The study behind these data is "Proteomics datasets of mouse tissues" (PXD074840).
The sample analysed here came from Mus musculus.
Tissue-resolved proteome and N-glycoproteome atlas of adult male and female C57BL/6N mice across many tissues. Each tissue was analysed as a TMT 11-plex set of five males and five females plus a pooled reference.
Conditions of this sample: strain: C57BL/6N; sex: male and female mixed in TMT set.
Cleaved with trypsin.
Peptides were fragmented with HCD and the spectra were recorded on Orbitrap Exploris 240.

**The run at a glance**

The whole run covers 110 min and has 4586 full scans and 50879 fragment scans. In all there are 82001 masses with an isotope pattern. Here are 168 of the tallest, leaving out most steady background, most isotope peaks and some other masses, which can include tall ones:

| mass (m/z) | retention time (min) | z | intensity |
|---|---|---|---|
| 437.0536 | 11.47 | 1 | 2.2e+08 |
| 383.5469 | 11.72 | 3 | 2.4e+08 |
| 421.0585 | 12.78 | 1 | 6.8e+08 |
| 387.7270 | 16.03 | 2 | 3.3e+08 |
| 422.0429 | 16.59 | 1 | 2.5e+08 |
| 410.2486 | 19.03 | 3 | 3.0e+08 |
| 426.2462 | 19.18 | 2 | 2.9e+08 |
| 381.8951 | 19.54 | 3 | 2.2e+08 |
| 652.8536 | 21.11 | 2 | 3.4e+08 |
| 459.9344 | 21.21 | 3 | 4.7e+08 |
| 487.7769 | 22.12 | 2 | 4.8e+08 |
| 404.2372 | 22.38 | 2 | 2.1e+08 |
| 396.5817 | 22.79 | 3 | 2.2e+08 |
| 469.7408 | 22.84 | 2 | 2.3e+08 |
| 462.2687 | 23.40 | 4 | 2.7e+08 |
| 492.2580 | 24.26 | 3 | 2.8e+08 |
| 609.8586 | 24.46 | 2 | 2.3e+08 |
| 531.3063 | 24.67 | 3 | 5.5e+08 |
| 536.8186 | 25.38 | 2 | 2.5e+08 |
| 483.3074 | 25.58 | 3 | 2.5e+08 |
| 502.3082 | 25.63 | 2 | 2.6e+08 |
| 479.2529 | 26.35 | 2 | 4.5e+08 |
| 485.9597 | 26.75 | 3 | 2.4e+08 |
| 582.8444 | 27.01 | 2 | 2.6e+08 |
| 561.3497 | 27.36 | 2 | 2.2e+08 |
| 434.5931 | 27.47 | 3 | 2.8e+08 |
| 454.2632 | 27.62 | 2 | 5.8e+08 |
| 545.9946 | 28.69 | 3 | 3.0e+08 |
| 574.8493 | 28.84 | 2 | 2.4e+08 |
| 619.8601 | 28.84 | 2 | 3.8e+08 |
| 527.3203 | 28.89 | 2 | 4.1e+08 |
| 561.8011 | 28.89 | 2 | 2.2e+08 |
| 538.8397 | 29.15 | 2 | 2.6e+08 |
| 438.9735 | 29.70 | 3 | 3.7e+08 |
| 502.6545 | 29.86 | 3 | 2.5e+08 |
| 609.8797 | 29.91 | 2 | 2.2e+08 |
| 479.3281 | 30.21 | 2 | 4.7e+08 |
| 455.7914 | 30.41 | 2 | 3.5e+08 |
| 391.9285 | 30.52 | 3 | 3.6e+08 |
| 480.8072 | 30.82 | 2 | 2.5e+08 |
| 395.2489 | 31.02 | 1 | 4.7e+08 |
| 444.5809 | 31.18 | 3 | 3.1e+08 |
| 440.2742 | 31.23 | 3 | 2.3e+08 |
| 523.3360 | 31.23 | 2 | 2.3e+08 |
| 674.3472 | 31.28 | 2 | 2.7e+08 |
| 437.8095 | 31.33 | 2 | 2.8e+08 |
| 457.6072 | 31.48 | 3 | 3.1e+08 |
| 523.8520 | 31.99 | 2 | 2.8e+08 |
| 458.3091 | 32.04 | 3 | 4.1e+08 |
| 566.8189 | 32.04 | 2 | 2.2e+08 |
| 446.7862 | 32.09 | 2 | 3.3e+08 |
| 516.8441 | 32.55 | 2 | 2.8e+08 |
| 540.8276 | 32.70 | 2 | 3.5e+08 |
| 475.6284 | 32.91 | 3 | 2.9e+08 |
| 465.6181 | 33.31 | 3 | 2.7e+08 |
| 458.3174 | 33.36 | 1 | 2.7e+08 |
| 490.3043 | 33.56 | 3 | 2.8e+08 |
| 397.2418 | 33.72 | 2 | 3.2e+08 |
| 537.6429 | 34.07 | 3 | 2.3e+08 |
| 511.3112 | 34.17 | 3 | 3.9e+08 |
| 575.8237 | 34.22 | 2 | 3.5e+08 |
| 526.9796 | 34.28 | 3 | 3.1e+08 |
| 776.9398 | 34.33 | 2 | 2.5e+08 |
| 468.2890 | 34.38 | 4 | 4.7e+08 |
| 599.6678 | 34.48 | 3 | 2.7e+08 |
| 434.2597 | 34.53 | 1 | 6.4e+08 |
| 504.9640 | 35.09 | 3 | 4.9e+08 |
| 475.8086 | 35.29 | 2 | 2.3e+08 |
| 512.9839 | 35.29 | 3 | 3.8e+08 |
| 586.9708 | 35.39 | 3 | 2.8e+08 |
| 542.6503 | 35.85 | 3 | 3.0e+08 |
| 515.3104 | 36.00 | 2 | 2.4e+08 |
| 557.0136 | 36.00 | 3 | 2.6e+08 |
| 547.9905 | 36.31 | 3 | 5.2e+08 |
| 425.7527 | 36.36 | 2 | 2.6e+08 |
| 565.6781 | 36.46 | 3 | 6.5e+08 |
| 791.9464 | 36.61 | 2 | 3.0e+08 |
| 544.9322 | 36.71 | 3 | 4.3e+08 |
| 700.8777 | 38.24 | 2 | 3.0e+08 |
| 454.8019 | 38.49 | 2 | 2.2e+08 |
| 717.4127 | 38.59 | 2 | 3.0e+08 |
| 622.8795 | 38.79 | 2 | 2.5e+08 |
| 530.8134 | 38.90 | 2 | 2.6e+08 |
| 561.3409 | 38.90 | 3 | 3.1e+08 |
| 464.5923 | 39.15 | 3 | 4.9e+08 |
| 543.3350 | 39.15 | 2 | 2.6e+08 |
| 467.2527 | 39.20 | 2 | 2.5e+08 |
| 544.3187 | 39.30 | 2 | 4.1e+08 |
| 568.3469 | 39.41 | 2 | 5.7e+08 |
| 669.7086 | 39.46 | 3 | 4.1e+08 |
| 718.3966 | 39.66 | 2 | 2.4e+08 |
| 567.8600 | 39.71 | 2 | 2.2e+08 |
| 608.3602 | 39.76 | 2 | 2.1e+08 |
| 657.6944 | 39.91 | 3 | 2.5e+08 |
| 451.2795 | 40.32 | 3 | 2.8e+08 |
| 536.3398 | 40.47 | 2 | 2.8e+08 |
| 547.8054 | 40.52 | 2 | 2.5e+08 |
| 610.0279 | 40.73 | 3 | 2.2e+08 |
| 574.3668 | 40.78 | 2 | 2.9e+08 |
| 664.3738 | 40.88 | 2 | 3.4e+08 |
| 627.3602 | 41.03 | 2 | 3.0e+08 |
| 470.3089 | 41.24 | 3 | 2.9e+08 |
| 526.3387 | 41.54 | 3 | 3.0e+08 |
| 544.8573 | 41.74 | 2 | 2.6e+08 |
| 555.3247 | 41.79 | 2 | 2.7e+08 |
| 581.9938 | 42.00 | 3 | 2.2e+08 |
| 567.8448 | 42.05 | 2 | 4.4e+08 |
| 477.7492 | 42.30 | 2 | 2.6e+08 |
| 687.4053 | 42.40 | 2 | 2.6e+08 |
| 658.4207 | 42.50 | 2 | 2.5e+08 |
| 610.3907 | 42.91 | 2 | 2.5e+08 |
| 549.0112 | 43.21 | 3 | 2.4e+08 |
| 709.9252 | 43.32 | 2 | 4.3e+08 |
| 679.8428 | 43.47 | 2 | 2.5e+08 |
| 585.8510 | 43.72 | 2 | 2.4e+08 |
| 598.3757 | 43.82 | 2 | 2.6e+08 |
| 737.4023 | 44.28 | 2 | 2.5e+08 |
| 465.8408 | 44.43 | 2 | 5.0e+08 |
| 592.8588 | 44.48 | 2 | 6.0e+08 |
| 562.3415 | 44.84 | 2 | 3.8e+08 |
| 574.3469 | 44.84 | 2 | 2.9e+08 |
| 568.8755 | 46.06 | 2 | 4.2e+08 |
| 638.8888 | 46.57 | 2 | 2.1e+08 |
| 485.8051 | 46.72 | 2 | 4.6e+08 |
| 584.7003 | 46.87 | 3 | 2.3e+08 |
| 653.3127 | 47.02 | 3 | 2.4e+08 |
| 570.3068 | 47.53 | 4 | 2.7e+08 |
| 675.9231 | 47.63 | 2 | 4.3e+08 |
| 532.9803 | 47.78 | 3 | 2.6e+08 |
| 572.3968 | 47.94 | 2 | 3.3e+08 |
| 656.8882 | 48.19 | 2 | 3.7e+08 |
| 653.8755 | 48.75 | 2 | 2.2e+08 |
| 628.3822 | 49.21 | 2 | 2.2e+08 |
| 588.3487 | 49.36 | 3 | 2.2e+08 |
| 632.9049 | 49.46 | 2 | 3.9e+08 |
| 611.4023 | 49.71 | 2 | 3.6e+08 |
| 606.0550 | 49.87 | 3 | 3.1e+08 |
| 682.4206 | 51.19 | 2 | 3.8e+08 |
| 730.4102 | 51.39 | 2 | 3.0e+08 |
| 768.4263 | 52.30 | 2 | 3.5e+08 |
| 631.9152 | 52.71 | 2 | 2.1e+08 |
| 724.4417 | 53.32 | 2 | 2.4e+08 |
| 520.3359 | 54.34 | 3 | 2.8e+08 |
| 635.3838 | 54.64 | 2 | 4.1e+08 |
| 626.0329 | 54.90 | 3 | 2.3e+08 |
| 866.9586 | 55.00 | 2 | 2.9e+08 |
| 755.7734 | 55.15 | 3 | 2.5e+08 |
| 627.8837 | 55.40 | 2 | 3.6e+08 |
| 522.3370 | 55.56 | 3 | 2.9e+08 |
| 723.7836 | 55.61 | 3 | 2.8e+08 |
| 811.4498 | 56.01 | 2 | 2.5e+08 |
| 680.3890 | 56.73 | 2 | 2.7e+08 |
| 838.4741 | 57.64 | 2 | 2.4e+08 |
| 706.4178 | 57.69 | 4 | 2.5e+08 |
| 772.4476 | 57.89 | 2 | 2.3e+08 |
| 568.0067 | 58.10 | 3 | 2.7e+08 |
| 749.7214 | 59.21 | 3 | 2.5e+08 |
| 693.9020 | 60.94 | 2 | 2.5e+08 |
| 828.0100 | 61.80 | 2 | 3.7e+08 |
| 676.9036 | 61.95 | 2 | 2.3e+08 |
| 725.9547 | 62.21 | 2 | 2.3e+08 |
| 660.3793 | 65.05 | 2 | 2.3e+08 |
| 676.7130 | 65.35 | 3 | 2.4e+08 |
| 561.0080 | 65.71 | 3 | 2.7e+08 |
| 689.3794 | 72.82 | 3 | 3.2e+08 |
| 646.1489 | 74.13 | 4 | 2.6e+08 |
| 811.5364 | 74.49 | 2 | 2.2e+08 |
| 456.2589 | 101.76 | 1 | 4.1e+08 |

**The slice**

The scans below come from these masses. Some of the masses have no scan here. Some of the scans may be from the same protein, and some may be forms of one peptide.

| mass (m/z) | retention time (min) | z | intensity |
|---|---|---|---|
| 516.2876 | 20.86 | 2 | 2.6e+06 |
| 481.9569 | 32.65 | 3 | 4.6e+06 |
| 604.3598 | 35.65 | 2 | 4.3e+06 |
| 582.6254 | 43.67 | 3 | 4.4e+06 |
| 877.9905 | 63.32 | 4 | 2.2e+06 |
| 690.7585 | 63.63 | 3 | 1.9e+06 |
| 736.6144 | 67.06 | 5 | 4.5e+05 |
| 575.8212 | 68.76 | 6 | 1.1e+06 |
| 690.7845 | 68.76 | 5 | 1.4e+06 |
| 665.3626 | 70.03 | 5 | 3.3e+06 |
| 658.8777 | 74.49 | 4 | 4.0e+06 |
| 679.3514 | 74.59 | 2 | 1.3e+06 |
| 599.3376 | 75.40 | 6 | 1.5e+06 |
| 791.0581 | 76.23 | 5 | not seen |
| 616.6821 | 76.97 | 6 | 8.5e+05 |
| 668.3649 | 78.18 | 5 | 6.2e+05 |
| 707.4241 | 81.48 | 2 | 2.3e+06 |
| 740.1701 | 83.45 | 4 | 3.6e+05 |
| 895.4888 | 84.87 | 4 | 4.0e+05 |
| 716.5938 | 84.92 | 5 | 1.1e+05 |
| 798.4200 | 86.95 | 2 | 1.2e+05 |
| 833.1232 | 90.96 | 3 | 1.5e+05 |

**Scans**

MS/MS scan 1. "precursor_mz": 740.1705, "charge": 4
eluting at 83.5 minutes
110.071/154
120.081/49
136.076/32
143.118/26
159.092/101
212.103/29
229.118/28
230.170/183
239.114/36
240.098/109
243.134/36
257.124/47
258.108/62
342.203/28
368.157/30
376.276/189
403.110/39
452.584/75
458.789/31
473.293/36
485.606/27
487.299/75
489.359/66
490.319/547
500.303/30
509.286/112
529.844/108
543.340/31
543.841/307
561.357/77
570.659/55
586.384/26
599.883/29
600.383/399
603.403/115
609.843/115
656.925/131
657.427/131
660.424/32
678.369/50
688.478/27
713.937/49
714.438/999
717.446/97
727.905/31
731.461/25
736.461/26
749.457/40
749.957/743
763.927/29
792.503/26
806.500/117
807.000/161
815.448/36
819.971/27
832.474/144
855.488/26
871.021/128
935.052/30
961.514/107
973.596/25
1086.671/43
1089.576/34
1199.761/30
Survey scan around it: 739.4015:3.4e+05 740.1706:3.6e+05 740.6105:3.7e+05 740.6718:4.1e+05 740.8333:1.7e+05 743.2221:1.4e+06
Matched peaks:
376.276  y1 +K[TMT6plex]
490.319  y2 +N
603.403  y3 +I
717.446  y4 +N
832.474  y5 +D
961.514  y6 +E
1089.576  y7 +Q
688.478  b2 +[TMT6plex]-K[TMT6plex]T
458.789  b4^2 +PM
973.596  b5 +G
487.299  b5^2
1086.671  b6 +I
543.841  b6^2
1199.761  b7 +I
600.383  b7^2
656.925  b8^2 +L
714.438  b9^2 +D
749.957  b10^2 +A
806.500  b11^2 +L
871.021  b12^2 +E
935.052  b13^2 +Q
473.293  y2-NH3
815.448  y5-NH3
229.118  internal LD
240.098  internal EQ-H2O
243.134  internal LE
257.124  internal QQ
258.108  internal EQ
342.203  internal ILD
230.170  cleaved tag
657.427  b8^2 13C
807.000  b11^2 13C
Match: [TMT6plex]-K[TMT6plex]TPMGIILDALEQQEDNINK[TMT6plex]
Match confidence: confident, 99%
Source protein: PRA1 family protein 3 (Arl6ip5, Q8R5J9)

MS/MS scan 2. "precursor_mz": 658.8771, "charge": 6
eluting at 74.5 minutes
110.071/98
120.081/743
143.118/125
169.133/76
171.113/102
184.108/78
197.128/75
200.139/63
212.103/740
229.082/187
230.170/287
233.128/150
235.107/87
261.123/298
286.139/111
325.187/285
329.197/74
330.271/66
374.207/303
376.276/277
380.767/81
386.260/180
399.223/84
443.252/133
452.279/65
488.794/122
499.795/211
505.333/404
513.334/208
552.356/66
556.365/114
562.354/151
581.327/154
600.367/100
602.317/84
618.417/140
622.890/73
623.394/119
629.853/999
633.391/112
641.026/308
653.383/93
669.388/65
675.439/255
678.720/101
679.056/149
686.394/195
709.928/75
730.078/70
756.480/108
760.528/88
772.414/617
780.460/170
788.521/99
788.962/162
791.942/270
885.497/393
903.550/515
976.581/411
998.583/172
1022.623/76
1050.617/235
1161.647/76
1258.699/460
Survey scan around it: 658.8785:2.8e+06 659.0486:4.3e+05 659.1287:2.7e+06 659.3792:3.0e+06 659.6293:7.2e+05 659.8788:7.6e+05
Matched peaks:
552.356  y7^2
653.383  y9^2 +SD
709.928  y10^2 +L
788.962  y12^2 +SA
641.026  b15^3
678.720  b16^3 +L
730.078  b18^3 +PG
780.460  b12-H2O^2
110.071  immonium H
230.170  cleaved tag
679.056  b16^3 13C
Match: [TMT6plex]-K[TMT6plex]VADALANAAGHLDDLPGALSALSDLHAHK[TMT6plex]LR
Match confidence: fairly confident, 90%
Source protein: a variant or close relative of Hemoglobin subunit alpha (Hba, P01942)

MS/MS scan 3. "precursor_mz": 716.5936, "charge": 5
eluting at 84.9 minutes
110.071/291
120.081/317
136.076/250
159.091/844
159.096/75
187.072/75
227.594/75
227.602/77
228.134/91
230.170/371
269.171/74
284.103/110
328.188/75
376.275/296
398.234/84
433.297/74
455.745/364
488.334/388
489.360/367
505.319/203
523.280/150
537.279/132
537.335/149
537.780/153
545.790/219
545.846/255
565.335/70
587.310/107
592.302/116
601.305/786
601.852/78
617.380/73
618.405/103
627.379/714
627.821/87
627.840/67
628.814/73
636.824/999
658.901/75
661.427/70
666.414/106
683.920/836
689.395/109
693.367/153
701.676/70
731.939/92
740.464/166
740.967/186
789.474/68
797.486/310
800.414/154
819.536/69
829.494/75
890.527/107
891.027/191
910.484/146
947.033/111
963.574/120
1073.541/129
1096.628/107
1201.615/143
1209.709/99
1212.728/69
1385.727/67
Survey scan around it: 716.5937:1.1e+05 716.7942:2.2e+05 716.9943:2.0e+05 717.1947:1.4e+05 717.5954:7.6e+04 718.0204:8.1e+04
Matched peaks:
376.275  y1 +K[TMT6plex]
505.319  y2 +E
618.405  y3 +L
488.334  y4^2 +K[TMT6plex]
545.846  y5^2 +D
627.379  y6^2 +Y
683.920  y7^2 +L
740.464  y8^2 +I
797.486  y9^2 +N
890.527  y10^2 +W
666.414  b4
398.234  b5^2 +E
910.484  b6 +D
455.745  b6^2
1073.541  b7 +Y
537.279  b7^2
1201.615  b8 +Q
601.305  b8^2
636.824  b9^2 +A
1385.727  b10 +I
693.367  b10^2
800.414  b12^2 +VD
537.335  y5-NH3^2
592.302  b8-H2O^2
627.821  b9-H2O^2
187.072  internal DA
228.134  internal NI
328.188  internal IVD
110.071  immonium H
136.076  immonium Y
159.091  immonium W
230.170  cleaved tag
537.780  b7^2 13C
740.967  y8^2 13C
891.027  y10^2 13C
Match: [TMT6plex]-VHTVEDYQAIVDAEWNILYDK[TMT6plex]LEK[TMT6plex]
Match confidence: confident, 99%
Source protein: T-complex protein 1 subunit eta (Cct7, P80313)

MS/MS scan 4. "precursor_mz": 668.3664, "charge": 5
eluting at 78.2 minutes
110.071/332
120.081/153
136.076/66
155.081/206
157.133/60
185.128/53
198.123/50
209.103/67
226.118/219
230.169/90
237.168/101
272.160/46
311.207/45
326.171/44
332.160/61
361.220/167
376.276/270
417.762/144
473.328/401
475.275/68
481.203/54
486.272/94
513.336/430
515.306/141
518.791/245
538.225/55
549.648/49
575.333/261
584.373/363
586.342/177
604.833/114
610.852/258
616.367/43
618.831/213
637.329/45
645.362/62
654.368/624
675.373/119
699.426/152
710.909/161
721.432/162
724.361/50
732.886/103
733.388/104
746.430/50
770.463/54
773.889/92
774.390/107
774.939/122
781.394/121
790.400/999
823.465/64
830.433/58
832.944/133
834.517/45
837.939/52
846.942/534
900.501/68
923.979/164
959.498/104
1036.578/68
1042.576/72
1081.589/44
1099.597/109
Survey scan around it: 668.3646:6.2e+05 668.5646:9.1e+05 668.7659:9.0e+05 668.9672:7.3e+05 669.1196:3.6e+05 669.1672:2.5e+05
Matched peaks: no assignments
Match: no reliable match

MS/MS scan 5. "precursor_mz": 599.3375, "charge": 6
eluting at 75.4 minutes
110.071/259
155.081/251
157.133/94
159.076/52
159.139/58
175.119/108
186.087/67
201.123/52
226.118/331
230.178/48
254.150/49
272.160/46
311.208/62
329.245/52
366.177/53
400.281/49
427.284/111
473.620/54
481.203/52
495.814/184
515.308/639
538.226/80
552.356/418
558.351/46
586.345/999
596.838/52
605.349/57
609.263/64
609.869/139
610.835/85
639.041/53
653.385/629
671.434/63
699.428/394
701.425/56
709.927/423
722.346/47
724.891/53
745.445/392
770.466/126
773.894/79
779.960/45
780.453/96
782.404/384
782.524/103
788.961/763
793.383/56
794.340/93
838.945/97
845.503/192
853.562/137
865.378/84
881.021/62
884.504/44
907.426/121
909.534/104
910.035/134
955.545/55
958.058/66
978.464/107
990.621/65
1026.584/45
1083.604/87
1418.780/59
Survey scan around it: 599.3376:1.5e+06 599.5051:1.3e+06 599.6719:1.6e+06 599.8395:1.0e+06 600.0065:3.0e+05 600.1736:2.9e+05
Against scan 2, the neutral mass is about 357.24 Da lighter. The peaks in common include scan 2's y7^2, y9^2, y10^2 and y12^2.
Matched peaks:
175.119  y1 +R
782.524  y4 +HK[TMT6plex]L
853.562  y5 +A
427.284  y5^2
990.621  y6 +H
495.814  y6^2
552.356  y7^2 +L
609.869  y8^2 +D
653.385  y9^2 +S
709.927  y10^2 +L
473.620  y10^3
745.445  y11^2 +A
788.961  y12^2 +S
845.503  y13^2 +L
881.021  y14^2 +A
909.534  y15^2 +G
958.058  y16^2 +P
639.041  y16^3
400.281  b2 +[TMT6plex]-VA
515.308  b3 +D
586.345  b4 +A
699.428  b5 +L
770.466  b6 +A
884.504  b7 +N
955.545  b8 +A
1026.584  b9 +A
1083.604  b10 +G
610.835  b11^2 +H
724.891  b13^2 +LD
782.404  b14^2 +D
838.945  b15^2 +L
779.960  y12-H2O^2
780.453  y12-NH3^2
773.894  b14-NH3^2
558.351  a4
671.434  a5
155.081  internal PG
159.076  internal SA
186.087  internal AN
201.123  internal LS
226.118  internal PGA
254.150  internal ALS-H2O
272.160  internal ALS
366.177  internal HLD
481.203  internal HLDD
110.071  immonium H
910.035  y15^2 13C
Match: [TMT6plex]-VADALANAAGHLDDLPGALSALSDLHAHK[TMT6plex]LR
Match confidence: confident, 99%
Source protein: a variant or close relative of Hemoglobin subunit alpha (Hba, P01942)

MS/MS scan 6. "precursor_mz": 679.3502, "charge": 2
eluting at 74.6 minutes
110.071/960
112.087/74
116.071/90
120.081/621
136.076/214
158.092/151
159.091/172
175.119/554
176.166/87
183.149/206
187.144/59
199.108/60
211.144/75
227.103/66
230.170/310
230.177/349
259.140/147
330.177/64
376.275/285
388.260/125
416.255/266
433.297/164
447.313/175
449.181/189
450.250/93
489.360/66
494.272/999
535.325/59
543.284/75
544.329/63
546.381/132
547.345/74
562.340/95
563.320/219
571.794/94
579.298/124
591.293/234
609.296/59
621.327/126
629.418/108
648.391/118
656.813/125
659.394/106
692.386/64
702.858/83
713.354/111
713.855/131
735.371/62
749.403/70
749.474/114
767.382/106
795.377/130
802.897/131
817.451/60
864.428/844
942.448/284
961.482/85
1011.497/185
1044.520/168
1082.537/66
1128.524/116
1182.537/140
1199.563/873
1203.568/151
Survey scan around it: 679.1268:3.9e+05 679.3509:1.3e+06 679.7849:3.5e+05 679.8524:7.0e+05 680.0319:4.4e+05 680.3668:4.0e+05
Matched peaks:
175.119  y1 +R
494.272  y4 +FAT
609.296  y5 +D
795.377  y6 +W
942.448  y7 +F
416.255  b1 +[TMT6plex]-W
563.320  b2 +F
749.403  b3 +W
864.428  b4 +D
1011.497  b5 +F
1082.537  b6 +A
158.092  y1-NH3
259.140  y2-NH3
330.177  y3-NH3
591.293  y5-H2O
388.260  a1
535.325  a2
449.181  internal FWD
112.087  immonium R-NH3
120.081  immonium F
159.091  immonium W
230.170  cleaved tag
Match: [TMT6plex]-WFWDFATR
Match confidence: confident, 99%
Source protein: Hemopexin (Hpx, Q91X72)

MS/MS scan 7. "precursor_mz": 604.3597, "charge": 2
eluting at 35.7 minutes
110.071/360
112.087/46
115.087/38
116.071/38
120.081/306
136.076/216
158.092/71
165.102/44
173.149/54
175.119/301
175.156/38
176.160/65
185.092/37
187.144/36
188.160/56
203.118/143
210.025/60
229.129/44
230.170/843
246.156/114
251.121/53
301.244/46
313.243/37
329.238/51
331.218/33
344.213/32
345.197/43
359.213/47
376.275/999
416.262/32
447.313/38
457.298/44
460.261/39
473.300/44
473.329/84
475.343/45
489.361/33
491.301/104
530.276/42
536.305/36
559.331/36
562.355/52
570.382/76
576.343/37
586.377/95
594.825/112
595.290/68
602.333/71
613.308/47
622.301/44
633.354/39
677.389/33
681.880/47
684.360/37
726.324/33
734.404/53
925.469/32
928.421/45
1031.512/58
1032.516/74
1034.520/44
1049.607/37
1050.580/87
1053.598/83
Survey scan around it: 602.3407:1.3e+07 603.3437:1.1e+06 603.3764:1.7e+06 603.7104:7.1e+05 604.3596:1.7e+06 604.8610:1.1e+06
Matched peaks: no assignments
Match: no confident match

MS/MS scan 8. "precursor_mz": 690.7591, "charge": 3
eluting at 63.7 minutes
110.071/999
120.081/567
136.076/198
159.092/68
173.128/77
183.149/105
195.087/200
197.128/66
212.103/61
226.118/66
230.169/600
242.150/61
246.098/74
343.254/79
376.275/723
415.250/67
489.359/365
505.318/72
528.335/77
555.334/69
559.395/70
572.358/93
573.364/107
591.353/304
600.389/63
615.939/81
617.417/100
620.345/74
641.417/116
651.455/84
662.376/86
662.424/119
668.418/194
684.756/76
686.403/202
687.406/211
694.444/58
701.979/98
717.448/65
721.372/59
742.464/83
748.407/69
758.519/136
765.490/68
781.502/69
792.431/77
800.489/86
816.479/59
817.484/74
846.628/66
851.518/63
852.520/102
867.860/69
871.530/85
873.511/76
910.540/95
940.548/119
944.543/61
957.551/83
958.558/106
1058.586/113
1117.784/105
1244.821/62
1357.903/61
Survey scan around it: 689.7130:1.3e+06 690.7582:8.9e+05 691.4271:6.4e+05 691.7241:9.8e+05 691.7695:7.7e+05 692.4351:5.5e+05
Matched peaks:
376.275  y1 +K[TMT6plex]
846.628  y3 +LK[TMT6plex]
1117.784  y6 +GTI
559.395  y6^2
615.939  y7^2 +L
651.455  y8^2 +A
701.979  y9^2 +T
758.519  y10^2 +L
195.087  b2 +HG
684.756  prec-H2O^3
242.150  internal ALG
110.071  immonium H
Match: HGC[Carbamidomethyl]TVLTALGTILK[TMT6plex]K[TMT6plex]
Match confidence: fairly confident, 90%
Source protein: Myoglobin (Mb, P04247)

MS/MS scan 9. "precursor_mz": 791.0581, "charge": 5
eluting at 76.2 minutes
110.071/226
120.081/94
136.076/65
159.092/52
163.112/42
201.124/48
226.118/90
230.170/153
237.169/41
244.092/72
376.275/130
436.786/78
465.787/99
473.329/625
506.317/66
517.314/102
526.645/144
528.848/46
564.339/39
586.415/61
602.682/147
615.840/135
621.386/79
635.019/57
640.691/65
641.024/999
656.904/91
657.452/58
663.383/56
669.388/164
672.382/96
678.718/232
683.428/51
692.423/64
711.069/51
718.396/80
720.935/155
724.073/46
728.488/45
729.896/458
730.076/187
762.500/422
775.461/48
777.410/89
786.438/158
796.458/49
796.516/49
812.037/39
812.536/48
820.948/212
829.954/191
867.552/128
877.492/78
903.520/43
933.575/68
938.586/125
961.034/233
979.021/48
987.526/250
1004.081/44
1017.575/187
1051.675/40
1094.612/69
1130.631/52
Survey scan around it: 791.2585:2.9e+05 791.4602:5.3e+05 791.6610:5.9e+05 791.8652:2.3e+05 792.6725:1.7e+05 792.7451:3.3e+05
Matched peaks:
436.786  b4^2
528.848  b6^2 +AL
621.386  b8^2 +AN
656.904  b9^2 +A
692.423  b10^2 +A
720.935  b11^2 +G
526.645  b12^3 +H
564.339  b13^3 +L
903.520  b14^2 +D
602.682  b14^3
961.034  b15^2 +D
641.024  b15^3
1017.575  b16^2 +L
678.718  b16^3
711.069  b17^3 +P
1094.612  b18^2 +G
730.076  b18^3
226.118  internal PGA
110.071  immonium H
230.170  cleaved tag
Match: [TMT6plex]-K[TMT6plex]VADALANAAGHLDDLPGALSALSDLHAHK[TMT6plex]LR isolated at M+3
Match confidence: leaning, 75%
Source protein: a variant or close relative of Hemoglobin subunit alpha (Hba, P01942), if the peptide is right

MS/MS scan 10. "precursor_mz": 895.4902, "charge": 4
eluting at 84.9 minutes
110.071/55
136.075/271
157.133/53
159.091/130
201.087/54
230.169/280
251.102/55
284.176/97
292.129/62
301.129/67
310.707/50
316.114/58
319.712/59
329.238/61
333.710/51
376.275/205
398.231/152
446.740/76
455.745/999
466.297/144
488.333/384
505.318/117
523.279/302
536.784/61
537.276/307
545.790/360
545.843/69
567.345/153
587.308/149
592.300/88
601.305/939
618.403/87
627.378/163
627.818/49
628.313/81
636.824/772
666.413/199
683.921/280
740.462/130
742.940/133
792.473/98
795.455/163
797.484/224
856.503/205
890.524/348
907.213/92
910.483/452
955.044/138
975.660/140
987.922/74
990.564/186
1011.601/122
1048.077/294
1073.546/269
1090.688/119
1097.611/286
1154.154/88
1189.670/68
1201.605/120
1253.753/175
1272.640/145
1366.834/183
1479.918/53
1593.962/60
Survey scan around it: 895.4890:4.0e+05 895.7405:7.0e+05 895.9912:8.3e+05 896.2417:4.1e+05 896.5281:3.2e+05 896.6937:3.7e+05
The same neutral mass as scan 3, at another charge and at about the same time. The peaks in common include scan 3's y3, y4^2, y5^2, y6^2, y7^2, y8^2, y9^2 and y10^2.
Matched peaks:
376.275  y1 +K[TMT6plex]
505.318  y2 +E
618.403  y3 +L
975.660  y4 +K[TMT6plex]
488.333  y4^2
1090.688  y5 +D
545.843  y5^2
1253.753  y6 +Y
627.378  y6^2
1366.834  y7 +L
683.921  y7^2
1479.918  y8 +I
740.462  y8^2
1593.962  y9 +N
797.484  y9^2
890.524  y10^2 +W
955.044  y11^2 +E
990.564  y12^2 +A
1048.077  y13^2 +D
1097.611  y14^2 +V
1154.154  y15^2 +I
1189.670  y16^2 +A
329.238  b1 +[TMT6plex]-V
466.297  b2 +H
567.345  b3 +T
284.176  b3^2
666.413  b4 +V
333.710  b4^2
795.455  b5 +E
398.231  b5^2
910.483  b6 +D
455.745  b6^2
1073.546  b7 +Y
537.276  b7^2
1201.605  b8 +Q
601.305  b8^2
1272.640  b9 +A
636.824  b9^2
446.740  b6-H2O^2
592.300  b8-H2O^2
627.818  b9-H2O^2
628.313  b9-NH3^2
201.087  internal AE
292.129  internal YQ
301.129  internal WN
316.114  internal DAE
110.071  immonium H
136.075  immonium Y
159.091  immonium W
230.169  cleaved tag
Match: [TMT6plex]-VHTVEDYQAIVDAEWNILYDK[TMT6plex]LEK[TMT6plex]
Match confidence: confident, 99%
Source protein: T-complex protein 1 subunit eta (Cct7, P80313)

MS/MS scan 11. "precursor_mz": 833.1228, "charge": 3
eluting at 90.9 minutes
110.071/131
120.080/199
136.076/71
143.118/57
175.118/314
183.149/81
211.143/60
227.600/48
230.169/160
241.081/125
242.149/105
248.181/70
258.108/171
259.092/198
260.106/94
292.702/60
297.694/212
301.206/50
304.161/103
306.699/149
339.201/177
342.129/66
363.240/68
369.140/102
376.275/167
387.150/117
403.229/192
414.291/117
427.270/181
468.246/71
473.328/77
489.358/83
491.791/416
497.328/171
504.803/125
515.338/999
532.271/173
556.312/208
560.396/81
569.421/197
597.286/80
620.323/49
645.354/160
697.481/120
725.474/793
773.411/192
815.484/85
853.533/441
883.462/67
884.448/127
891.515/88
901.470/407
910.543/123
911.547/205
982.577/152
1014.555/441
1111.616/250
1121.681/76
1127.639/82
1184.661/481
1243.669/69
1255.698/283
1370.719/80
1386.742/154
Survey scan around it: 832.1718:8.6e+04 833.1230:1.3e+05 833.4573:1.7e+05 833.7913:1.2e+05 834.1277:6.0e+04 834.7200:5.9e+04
Matched peaks:
175.118  y1 +R
304.161  y2 +E
403.229  y3 +V
532.271  y4 +E
645.354  y5 +I
773.411  y6 +Q
901.470  y7 +Q
1014.555  y8 +L
1127.639  y9 +L
1184.661  y10 +G
1255.698  y11 +A
1386.742  y12 +M
301.206  b1 +[TMT6plex]-A
414.291  b2 +L
515.338  b3 +T
725.474  b5 +PL
853.533  b6 +Q
982.577  b7 +E
1111.616  b8 +E
1370.719  b11 +MAG
883.462  y7-H2O
884.448  y7-NH3
497.328  b3-H2O
697.481  a5
183.149  internal PL-CO
211.143  internal PL
241.081  internal EE-H2O
242.149  internal LQ
258.108  internal QE
259.092  internal EE
260.106  internal MAG
339.201  internal PLQ
369.140  internal QEE-H2O
387.150  internal QEE
468.246  internal PLQE
597.286  internal PLQEE
230.169  cleaved tag
Match: [TMT6plex]-ALTPLQEEMAGLLQQIEVER
Match confidence: confident, 99%
Source protein: Large ribosomal subunit protein mL46 (Mrpl46, Q9EQI8)

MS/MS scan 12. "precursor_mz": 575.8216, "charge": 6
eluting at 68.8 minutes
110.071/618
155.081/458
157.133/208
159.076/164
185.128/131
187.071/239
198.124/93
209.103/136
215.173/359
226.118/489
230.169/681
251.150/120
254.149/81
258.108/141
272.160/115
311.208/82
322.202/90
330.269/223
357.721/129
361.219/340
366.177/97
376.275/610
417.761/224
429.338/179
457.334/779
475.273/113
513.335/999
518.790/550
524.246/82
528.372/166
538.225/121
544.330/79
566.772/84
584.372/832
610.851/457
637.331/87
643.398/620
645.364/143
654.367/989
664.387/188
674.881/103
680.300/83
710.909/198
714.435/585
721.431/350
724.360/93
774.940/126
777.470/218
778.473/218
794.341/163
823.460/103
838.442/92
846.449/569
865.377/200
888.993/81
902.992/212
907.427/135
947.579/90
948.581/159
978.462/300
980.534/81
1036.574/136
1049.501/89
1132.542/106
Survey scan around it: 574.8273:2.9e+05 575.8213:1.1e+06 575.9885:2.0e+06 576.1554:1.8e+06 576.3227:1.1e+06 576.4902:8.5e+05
Matched peaks:
376.275  y1 +K[TMT6plex]
513.335  y2 +H
584.372  y3 +A
721.431  y4 +H
361.219  y4^2
417.761  y5^2 +L
475.273  y6^2 +D
1036.574  y7 +S
518.790  y7^2
610.851  y9^2 +AL
654.367  y10^2 +S
710.909  y11^2 +L
774.940  y13^2 +GA
823.460  y14^2 +P
457.334  b2 +K[TMT6plex]V
528.372  b3 +A
643.398  b4 +D
322.202  b4^2
714.435  b5 +A
357.721  b5^2
674.881  b12^2
846.449  b15^2 +LDD
902.992  b16^2 +L
645.364  y10-H2O^2
330.269  a1
429.338  a2
155.081  internal PG
157.133  internal AL-CO
159.076  internal SA
185.128  internal AL
187.071  internal AD
209.103  internal HA
226.118  internal PGA
251.150  internal HL
254.149  internal ALS-H2O
258.108  internal ADA
272.160  internal ALS
366.177  internal HLD
110.071  immonium H
230.169  cleaved tag
Match: K[TMT6plex]VADALANAAGHLDDLPGALSALSDLHAHK[TMT6plex]
Match confidence: confident, 98%
Source protein: a variant or close relative of Hemoglobin subunit alpha (Hba, P01942)

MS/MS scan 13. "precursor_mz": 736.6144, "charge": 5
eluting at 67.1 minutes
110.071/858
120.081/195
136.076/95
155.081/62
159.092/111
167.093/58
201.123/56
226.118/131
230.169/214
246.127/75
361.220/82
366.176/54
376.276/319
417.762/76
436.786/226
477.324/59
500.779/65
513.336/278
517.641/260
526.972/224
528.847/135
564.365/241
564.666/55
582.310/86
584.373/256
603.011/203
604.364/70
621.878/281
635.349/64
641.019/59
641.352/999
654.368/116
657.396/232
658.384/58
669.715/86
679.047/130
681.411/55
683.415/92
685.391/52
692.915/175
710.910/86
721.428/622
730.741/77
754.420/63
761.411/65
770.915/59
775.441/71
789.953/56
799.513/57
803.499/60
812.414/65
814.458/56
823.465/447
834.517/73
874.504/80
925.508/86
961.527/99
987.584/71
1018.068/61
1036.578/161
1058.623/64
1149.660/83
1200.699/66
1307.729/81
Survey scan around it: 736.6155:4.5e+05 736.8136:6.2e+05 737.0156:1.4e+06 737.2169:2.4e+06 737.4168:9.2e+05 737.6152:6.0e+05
Against scan 12, this peptide measures about 229.15 Da heavier. The peaks in common include that scan's y3, y4, y4^2, y5^2, y7, y10^2, y11^2 and y14^2. Moved by the same mass, divided by the ion's charge: scan 12's b4^2 to 436.786.
Matched peaks:
376.276  y1 +K[TMT6plex]
513.336  y2 +H
584.373  y3 +A
721.428  y4 +H
361.220  y4^2
834.517  y5 +L
417.762  y5^2
1036.578  y7 +SD
1149.660  y8 +L
1307.729  y10 +SA
654.368  y10^2
710.910  y11^2 +L
823.465  y14^2 +PGA
436.786  b4^2
528.847  b6^2 +AL
564.365  b7^2 +A
641.019  b15^3
814.458  y14-H2O^2
683.415  b10-H2O^2
155.081  internal PG
201.123  internal LS
226.118  internal PGA
366.176  internal HLD
110.071  immonium H
230.169  cleaved tag
Match: [TMT6plex]-K[TMT6plex]VADALANAAGHLDDLPGALSALSDLHAHK[TMT6plex]
Match confidence: fairly confident, 90%
Source protein: a variant or close relative of Hemoglobin subunit alpha (Hba, P01942)

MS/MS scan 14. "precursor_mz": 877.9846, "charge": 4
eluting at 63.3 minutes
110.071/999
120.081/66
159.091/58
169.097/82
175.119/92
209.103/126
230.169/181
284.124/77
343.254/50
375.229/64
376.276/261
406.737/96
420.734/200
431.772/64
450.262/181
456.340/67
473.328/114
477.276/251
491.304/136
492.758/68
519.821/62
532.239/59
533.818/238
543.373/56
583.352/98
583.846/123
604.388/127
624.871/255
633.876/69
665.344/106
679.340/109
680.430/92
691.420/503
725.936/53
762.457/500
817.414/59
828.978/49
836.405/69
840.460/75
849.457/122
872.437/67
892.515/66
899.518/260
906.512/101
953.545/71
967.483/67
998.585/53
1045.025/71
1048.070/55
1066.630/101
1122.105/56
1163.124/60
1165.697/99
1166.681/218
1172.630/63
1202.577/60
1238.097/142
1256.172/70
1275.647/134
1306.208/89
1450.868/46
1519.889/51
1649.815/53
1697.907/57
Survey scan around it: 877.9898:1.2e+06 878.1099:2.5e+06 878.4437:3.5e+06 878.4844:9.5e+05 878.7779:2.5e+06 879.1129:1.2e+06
Matched peaks:
376.276  y1 +K[TMT6plex]
491.304  y2 +D
604.388  y3 +L
691.420  y4 +S
762.457  y5 +A
899.518  y6 +H
450.262  y6^2
998.585  y7 +V
1166.681  y9 +PA
583.846  y9^2
1697.907  y14
849.457  y14^2
343.254  b1 +[TMT6plex]-L
456.340  b2 +L
543.373  b3 +S
680.430  b4 +H
840.460  b5 +C[Carbamidomethyl]
420.734  b5^2
953.545  b6 +L
477.276  b6^2
1066.630  b7 +L
533.818  b7^2
1165.697  b8 +V
583.352  b8^2
633.876  b9^2 +T
1450.868  b11 +LA
725.936  b11^2
906.512  b14^2 +SHH
1048.070  b17^2 +PAD
1256.172  b21^2
624.871  b9-H2O^2
1519.889  b12-H2O
828.978  b13-H2O^2
1163.124  b19-H2O^2
169.097  internal PA
209.103  internal HA
284.124  internal PAD
532.239  internal PADFT
110.071  immonium H
120.081  immonium F
230.169  cleaved tag
Match: [TMT6plex]-LLSHC[Carbamidomethyl]LLVTLASHHPADFTPAVHASLDK[TMT6plex]
Match confidence: confident, 99%
Source protein: Hemoglobin subunit alpha (Hba, P01942) (or a close relative)

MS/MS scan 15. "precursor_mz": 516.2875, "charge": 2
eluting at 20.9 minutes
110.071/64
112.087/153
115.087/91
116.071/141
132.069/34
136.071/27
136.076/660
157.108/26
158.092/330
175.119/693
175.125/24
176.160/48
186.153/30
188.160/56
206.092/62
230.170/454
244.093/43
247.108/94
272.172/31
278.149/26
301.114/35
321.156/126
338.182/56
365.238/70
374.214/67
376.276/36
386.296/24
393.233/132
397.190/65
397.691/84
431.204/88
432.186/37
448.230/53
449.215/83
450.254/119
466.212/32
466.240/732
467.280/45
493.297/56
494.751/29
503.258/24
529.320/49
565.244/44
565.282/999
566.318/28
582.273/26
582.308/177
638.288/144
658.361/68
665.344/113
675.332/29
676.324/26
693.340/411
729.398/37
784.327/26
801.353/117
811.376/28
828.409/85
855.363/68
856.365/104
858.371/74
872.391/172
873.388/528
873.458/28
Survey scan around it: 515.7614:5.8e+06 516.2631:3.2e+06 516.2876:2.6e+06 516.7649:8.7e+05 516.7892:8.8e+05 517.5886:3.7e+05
Matched peaks:
175.119  y1 +R
374.214  y3 +AQ
503.258  y4 +E
529.320  b3 +[TMT6plex]-ADL
658.361  b4 +E
729.398  b5 +A
157.108  y1-H2O
158.092  y1-NH3
112.087  immonium R-NH3
230.170  cleaved tag
Match: [TMT6plex]-ADLEAQR
Match confidence: tentative, 55%
Source protein: Ras-related protein Rab-14 (Rab14, Q91V41), if the peptide is right

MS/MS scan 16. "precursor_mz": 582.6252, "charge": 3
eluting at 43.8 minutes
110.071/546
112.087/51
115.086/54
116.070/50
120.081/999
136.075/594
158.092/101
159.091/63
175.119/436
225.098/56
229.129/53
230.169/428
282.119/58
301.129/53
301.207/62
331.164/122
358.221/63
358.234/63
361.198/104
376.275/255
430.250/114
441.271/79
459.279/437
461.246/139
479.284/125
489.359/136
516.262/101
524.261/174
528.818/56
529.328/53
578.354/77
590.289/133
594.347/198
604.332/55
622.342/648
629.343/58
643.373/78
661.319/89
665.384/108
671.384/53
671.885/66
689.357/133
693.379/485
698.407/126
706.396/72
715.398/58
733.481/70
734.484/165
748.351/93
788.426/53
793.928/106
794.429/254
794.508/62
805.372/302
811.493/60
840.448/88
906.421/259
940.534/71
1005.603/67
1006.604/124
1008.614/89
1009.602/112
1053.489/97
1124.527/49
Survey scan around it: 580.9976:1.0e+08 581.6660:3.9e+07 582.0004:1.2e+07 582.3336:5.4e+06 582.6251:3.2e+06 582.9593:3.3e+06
Matched peaks:
175.119  y1 +R
361.198  y2 +W
524.261  y3 +Y
661.319  y4 +H
331.164  y4^2
748.351  y5 +S
805.372  y6 +G
906.421  y7 +T
1053.489  y8 +F
1124.527  y9 +A
459.279  b3 +[TMT6plex]-GAT
622.342  b4 +Y
693.379  b5 +A
840.448  b6 +F
158.092  y1-NH3
441.271  b3-H2O
604.332  b4-H2O
594.347  a4
665.384  a5
225.098  internal SH
282.119  internal GSH
301.129  internal HY
110.071  immonium H
112.087  immonium R-NH3
120.081  immonium F
136.075  immonium Y
159.091  immonium W
230.169  cleaved tag
Match: [TMT6plex]-GATYAFTGSHYWR
Match confidence: confident, 99%
Source protein: Hemopexin (Hpx, Q91X72)

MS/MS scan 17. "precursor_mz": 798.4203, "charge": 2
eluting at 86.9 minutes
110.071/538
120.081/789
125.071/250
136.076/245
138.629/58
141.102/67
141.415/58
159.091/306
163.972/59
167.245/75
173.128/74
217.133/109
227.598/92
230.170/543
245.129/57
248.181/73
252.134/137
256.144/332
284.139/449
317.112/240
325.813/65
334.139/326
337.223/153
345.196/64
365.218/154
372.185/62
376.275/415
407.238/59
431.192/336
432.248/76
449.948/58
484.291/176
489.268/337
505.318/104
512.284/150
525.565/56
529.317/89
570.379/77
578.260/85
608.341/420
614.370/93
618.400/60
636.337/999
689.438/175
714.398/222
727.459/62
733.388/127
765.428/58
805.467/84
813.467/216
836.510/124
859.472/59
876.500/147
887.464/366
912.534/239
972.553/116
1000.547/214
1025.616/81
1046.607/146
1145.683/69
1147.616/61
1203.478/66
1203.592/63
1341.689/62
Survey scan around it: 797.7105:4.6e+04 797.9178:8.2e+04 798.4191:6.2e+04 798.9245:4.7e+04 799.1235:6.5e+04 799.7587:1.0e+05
Matched peaks: no assignments
Match: unknown

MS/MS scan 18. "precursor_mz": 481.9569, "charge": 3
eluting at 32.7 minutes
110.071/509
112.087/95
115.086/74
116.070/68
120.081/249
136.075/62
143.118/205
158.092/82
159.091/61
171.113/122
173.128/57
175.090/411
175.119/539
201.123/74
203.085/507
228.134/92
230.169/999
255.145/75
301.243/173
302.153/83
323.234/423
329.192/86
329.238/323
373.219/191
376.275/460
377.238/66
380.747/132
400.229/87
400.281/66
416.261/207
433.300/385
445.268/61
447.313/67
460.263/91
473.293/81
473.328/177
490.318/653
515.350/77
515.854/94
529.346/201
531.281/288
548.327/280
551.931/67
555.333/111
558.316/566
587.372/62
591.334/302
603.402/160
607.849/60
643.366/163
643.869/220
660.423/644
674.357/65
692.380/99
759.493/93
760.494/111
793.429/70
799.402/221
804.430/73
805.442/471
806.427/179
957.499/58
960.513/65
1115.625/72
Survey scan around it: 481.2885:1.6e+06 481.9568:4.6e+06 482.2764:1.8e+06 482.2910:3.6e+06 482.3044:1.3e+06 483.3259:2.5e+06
Matched peaks:
175.119  y1 +R
323.234  y3^2 +LK[TMT6plex]
760.494  y4 +D
380.747  y4^2
445.268  y5^2 +E
1115.625  y7 +PE
558.316  y7^2
329.238  b1 +[TMT6plex]-V
555.333  b3 +PE
799.402  b5 +ED
158.092  y1-NH3
515.350  y2-NH3
301.243  a1
112.087  immonium R-NH3
230.169  cleaved tag
Match: [TMT6plex]-VPEEDLK[TMT6plex]R
Match confidence: confident, 99%
Source protein: T-complex protein 1 subunit eta (Cct7, P80313)

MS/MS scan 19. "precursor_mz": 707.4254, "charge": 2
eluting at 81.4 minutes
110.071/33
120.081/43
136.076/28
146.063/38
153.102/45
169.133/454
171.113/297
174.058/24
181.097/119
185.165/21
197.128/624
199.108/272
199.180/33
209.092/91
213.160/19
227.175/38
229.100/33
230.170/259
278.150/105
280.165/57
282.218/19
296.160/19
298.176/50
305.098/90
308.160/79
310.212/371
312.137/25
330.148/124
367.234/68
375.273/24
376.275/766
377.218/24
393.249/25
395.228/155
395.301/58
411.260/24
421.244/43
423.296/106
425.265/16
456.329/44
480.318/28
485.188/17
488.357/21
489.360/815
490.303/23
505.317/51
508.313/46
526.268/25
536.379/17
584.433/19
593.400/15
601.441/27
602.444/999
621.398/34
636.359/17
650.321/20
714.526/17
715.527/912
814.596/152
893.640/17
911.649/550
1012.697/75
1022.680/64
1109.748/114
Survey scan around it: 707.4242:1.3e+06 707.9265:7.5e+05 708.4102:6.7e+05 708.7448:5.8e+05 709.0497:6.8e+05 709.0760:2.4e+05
Matched peaks:
376.275  y1 +K[TMT6plex]
489.360  y2 +L
602.444  y3 +L
715.527  y4 +I
814.596  y5 +V
911.649  y6 +P
456.329  y6^2
1012.697  y7 +T
1109.748  y8 +P
174.058  b1 +[Acetyl]-M
305.098  b2 +M
584.433  y3-H2O
485.188  b4-H2O
146.063  a1
169.133  internal PV-CO
171.113  internal PT-CO
181.097  internal PT-H2O
185.165  internal VI-CO
197.128  internal PV
199.108  internal PT
199.180  internal IL-CO
213.160  internal VI
227.175  internal IL
229.100  internal MP
278.150  internal PTP-H2O
280.165  internal TPV-H2O
296.160  internal PTP
298.176  internal TPV
310.212  internal PVI
312.137  internal MPT-H2O
330.148  internal MPT
395.228  internal PTPV
411.260  internal TPVI
423.296  internal PVIL
508.313  internal PTPVI
536.379  internal PVILL
621.398  internal PTPVIL
230.170  cleaved tag
Match: [Acetyl]-MMPTPVILLK[TMT6plex]
Match confidence: confident, 99%
Source protein: T-complex protein 1 subunit eta (Cct7, P80313)

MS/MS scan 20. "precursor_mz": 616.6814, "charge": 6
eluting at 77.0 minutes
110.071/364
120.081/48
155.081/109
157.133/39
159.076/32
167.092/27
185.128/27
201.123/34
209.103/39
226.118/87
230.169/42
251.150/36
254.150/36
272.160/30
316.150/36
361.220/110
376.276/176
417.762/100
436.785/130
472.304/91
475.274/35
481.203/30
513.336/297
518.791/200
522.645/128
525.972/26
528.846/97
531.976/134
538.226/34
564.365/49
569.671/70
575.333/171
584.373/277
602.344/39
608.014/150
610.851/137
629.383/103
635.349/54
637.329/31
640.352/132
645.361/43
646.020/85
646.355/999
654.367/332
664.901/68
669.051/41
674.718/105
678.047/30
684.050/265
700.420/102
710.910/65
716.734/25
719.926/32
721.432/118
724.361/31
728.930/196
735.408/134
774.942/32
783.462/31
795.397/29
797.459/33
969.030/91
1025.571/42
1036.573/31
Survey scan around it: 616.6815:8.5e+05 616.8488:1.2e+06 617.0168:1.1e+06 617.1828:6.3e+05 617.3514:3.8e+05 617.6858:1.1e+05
Matched peaks: no assignments
Match: unidentified

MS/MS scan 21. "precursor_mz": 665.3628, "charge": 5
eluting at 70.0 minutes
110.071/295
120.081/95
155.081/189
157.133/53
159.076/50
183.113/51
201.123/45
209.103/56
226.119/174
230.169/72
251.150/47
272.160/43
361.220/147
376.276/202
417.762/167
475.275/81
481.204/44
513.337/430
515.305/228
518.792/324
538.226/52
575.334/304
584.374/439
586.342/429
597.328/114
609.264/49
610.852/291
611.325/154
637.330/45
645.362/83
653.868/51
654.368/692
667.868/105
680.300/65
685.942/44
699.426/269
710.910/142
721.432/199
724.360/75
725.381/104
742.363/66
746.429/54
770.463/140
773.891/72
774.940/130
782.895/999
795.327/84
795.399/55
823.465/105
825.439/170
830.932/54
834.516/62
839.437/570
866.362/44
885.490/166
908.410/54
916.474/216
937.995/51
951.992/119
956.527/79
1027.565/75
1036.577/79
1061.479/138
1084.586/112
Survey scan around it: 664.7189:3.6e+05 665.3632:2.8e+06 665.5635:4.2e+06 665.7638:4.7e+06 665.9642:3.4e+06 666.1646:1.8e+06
Relative to scan 12, this peptide measures about 127.11 Da lighter. The peaks in common include scan 12's y6^2, y7, y7^2, y9^2, y10^2, y11^2, y13^2 and y14^2. Shifted by that mass, divided by the ion's charge: scan 12's b12^2 to 611.325 (b11^2 here), b15^2 to 782.895 (b14^2 here), b16^2 to 839.437 (b15^2 here).
Matched peaks:
376.276  y1 +K[TMT6plex]
513.337  y2 +H
584.374  y3 +A
721.432  y4 +H
361.220  y4^2
834.516  y5 +L
417.762  y5^2
475.275  y6^2 +D
1036.577  y7 +S
518.792  y7^2
575.334  y8^2 +L
610.852  y9^2 +A
654.368  y10^2 +S
710.910  y11^2 +L
746.429  y12^2 +A
774.940  y13^2 +G
823.465  y14^2 +P
515.305  b3 +[TMT6plex]-VAD
586.342  b4 +A
699.426  b5 +L
770.463  b6 +A
885.490  b7 +N[Deamidated]
956.527  b8 +A
1027.565  b9 +A
1084.586  b10 +G
611.325  b11^2 +H
667.868  b12^2 +L
725.381  b13^2 +D
782.895  b14^2 +D
839.437  b15^2 +L
916.474  b17^2 +PG
951.992  b18^2 +A
645.362  y10-H2O^2
773.891  b14-H2O^2
155.081  internal PG
159.076  internal SA
183.113  internal LS-H2O
201.123  internal LS
209.103  internal HA
226.119  internal PGA
251.150  internal HL
272.160  internal ALS
481.204  internal HLDD
110.071  immonium H
230.169  cleaved tag
Match: [TMT6plex]-VADALAN[Deamidated]AAGHLDDLPGALSALSDLHAHK[TMT6plex]
Match confidence: confident, 99%
Source protein: a variant or close relative of Hemoglobin subunit alpha (Hba, P01942)

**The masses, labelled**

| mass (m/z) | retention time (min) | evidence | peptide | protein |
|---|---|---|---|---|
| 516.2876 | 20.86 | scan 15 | [TMT6plex]-ADLEAQR (uncertain) | Rab14, if the peptide is right |
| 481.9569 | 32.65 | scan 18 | [TMT6plex]-VPEEDLK[TMT6plex]R | Cct7 |
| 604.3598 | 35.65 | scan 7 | unlabelled | - |
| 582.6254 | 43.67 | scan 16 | [TMT6plex]-GATYAFTGSHYWR | Hpx |
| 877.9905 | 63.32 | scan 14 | [TMT6plex]-LLSHC[Carbamidomethyl]LLVTLASHHPADFTPAVHASLDK[TMT6plex] | Hba (or a close relative) |
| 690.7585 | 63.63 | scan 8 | HGC[Carbamidomethyl]TVLTALGTILK[TMT6plex]K[TMT6plex] | Mb |
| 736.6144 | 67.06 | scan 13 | [TMT6plex]-K[TMT6plex]VADALANAAGHLDDLPGALSALSDLHAHK[TMT6plex] | a variant or close relative of Hba |
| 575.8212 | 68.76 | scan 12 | K[TMT6plex]VADALANAAGHLDDLPGALSALSDLHAHK[TMT6plex] | a variant or close relative of Hba |
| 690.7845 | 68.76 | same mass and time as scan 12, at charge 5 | K[TMT6plex]VADALANAAGHLDDLPGALSALSDLHAHK[TMT6plex] | a variant or close relative of Hba |
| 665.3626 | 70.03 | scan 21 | [TMT6plex]-VADALAN[Deamidated]AAGHLDDLPGALSALSDLHAHK[TMT6plex] | a variant or close relative of Hba |
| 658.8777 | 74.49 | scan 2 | [TMT6plex]-K[TMT6plex]VADALANAAGHLDDLPGALSALSDLHAHK[TMT6plex]LR | a variant or close relative of Hba |
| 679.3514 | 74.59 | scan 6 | [TMT6plex]-WFWDFATR | Hpx |
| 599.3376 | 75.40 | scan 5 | [TMT6plex]-VADALANAAGHLDDLPGALSALSDLHAHK[TMT6plex]LR | a variant or close relative of Hba |
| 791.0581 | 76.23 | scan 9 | [TMT6plex]-K[TMT6plex]VADALANAAGHLDDLPGALSALSDLHAHK[TMT6plex]LR isolated at M+3 (uncertain) | a variant or close relative of Hba, if the peptide is right |
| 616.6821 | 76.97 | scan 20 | unlabelled | - |
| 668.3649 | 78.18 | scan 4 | unlabelled | - |
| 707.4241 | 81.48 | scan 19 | [Acetyl]-MMPTPVILLK[TMT6plex] | Cct7 |
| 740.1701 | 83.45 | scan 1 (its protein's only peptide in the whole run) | [TMT6plex]-K[TMT6plex]TPMGIILDALEQQEDNINK[TMT6plex] | Arl6ip5 (rests on one peptide) |
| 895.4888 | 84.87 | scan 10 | [TMT6plex]-VHTVEDYQAIVDAEWNILYDK[TMT6plex]LEK[TMT6plex] | Cct7 |
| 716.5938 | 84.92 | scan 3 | [TMT6plex]-VHTVEDYQAIVDAEWNILYDK[TMT6plex]LEK[TMT6plex] | Cct7 |
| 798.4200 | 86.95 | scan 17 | unlabelled | - |
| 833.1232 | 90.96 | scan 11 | [TMT6plex]-ALTPLQEEMAGLLQQIEVER | Mrpl46 |

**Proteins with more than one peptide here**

- Scans 2, 5, 12, 13, 14 and 21: 5 peptides of Hemoglobin subunit alpha (Hba, P01942) or of its close relatives. Scan 9 may belong here too.
- Scans 3, 10, 18 and 19: 3 peptides of T-complex protein 1 subunit eta (Cct7, P80313). These scans cover residues 1-10, 257-280 and 314-321 of its 544 residues.
- Scans 6 and 16: 2 peptides of Hemopexin (Hpx, Q91X72). These scans cover residues 167-174 and 270-282 of its 460 residues.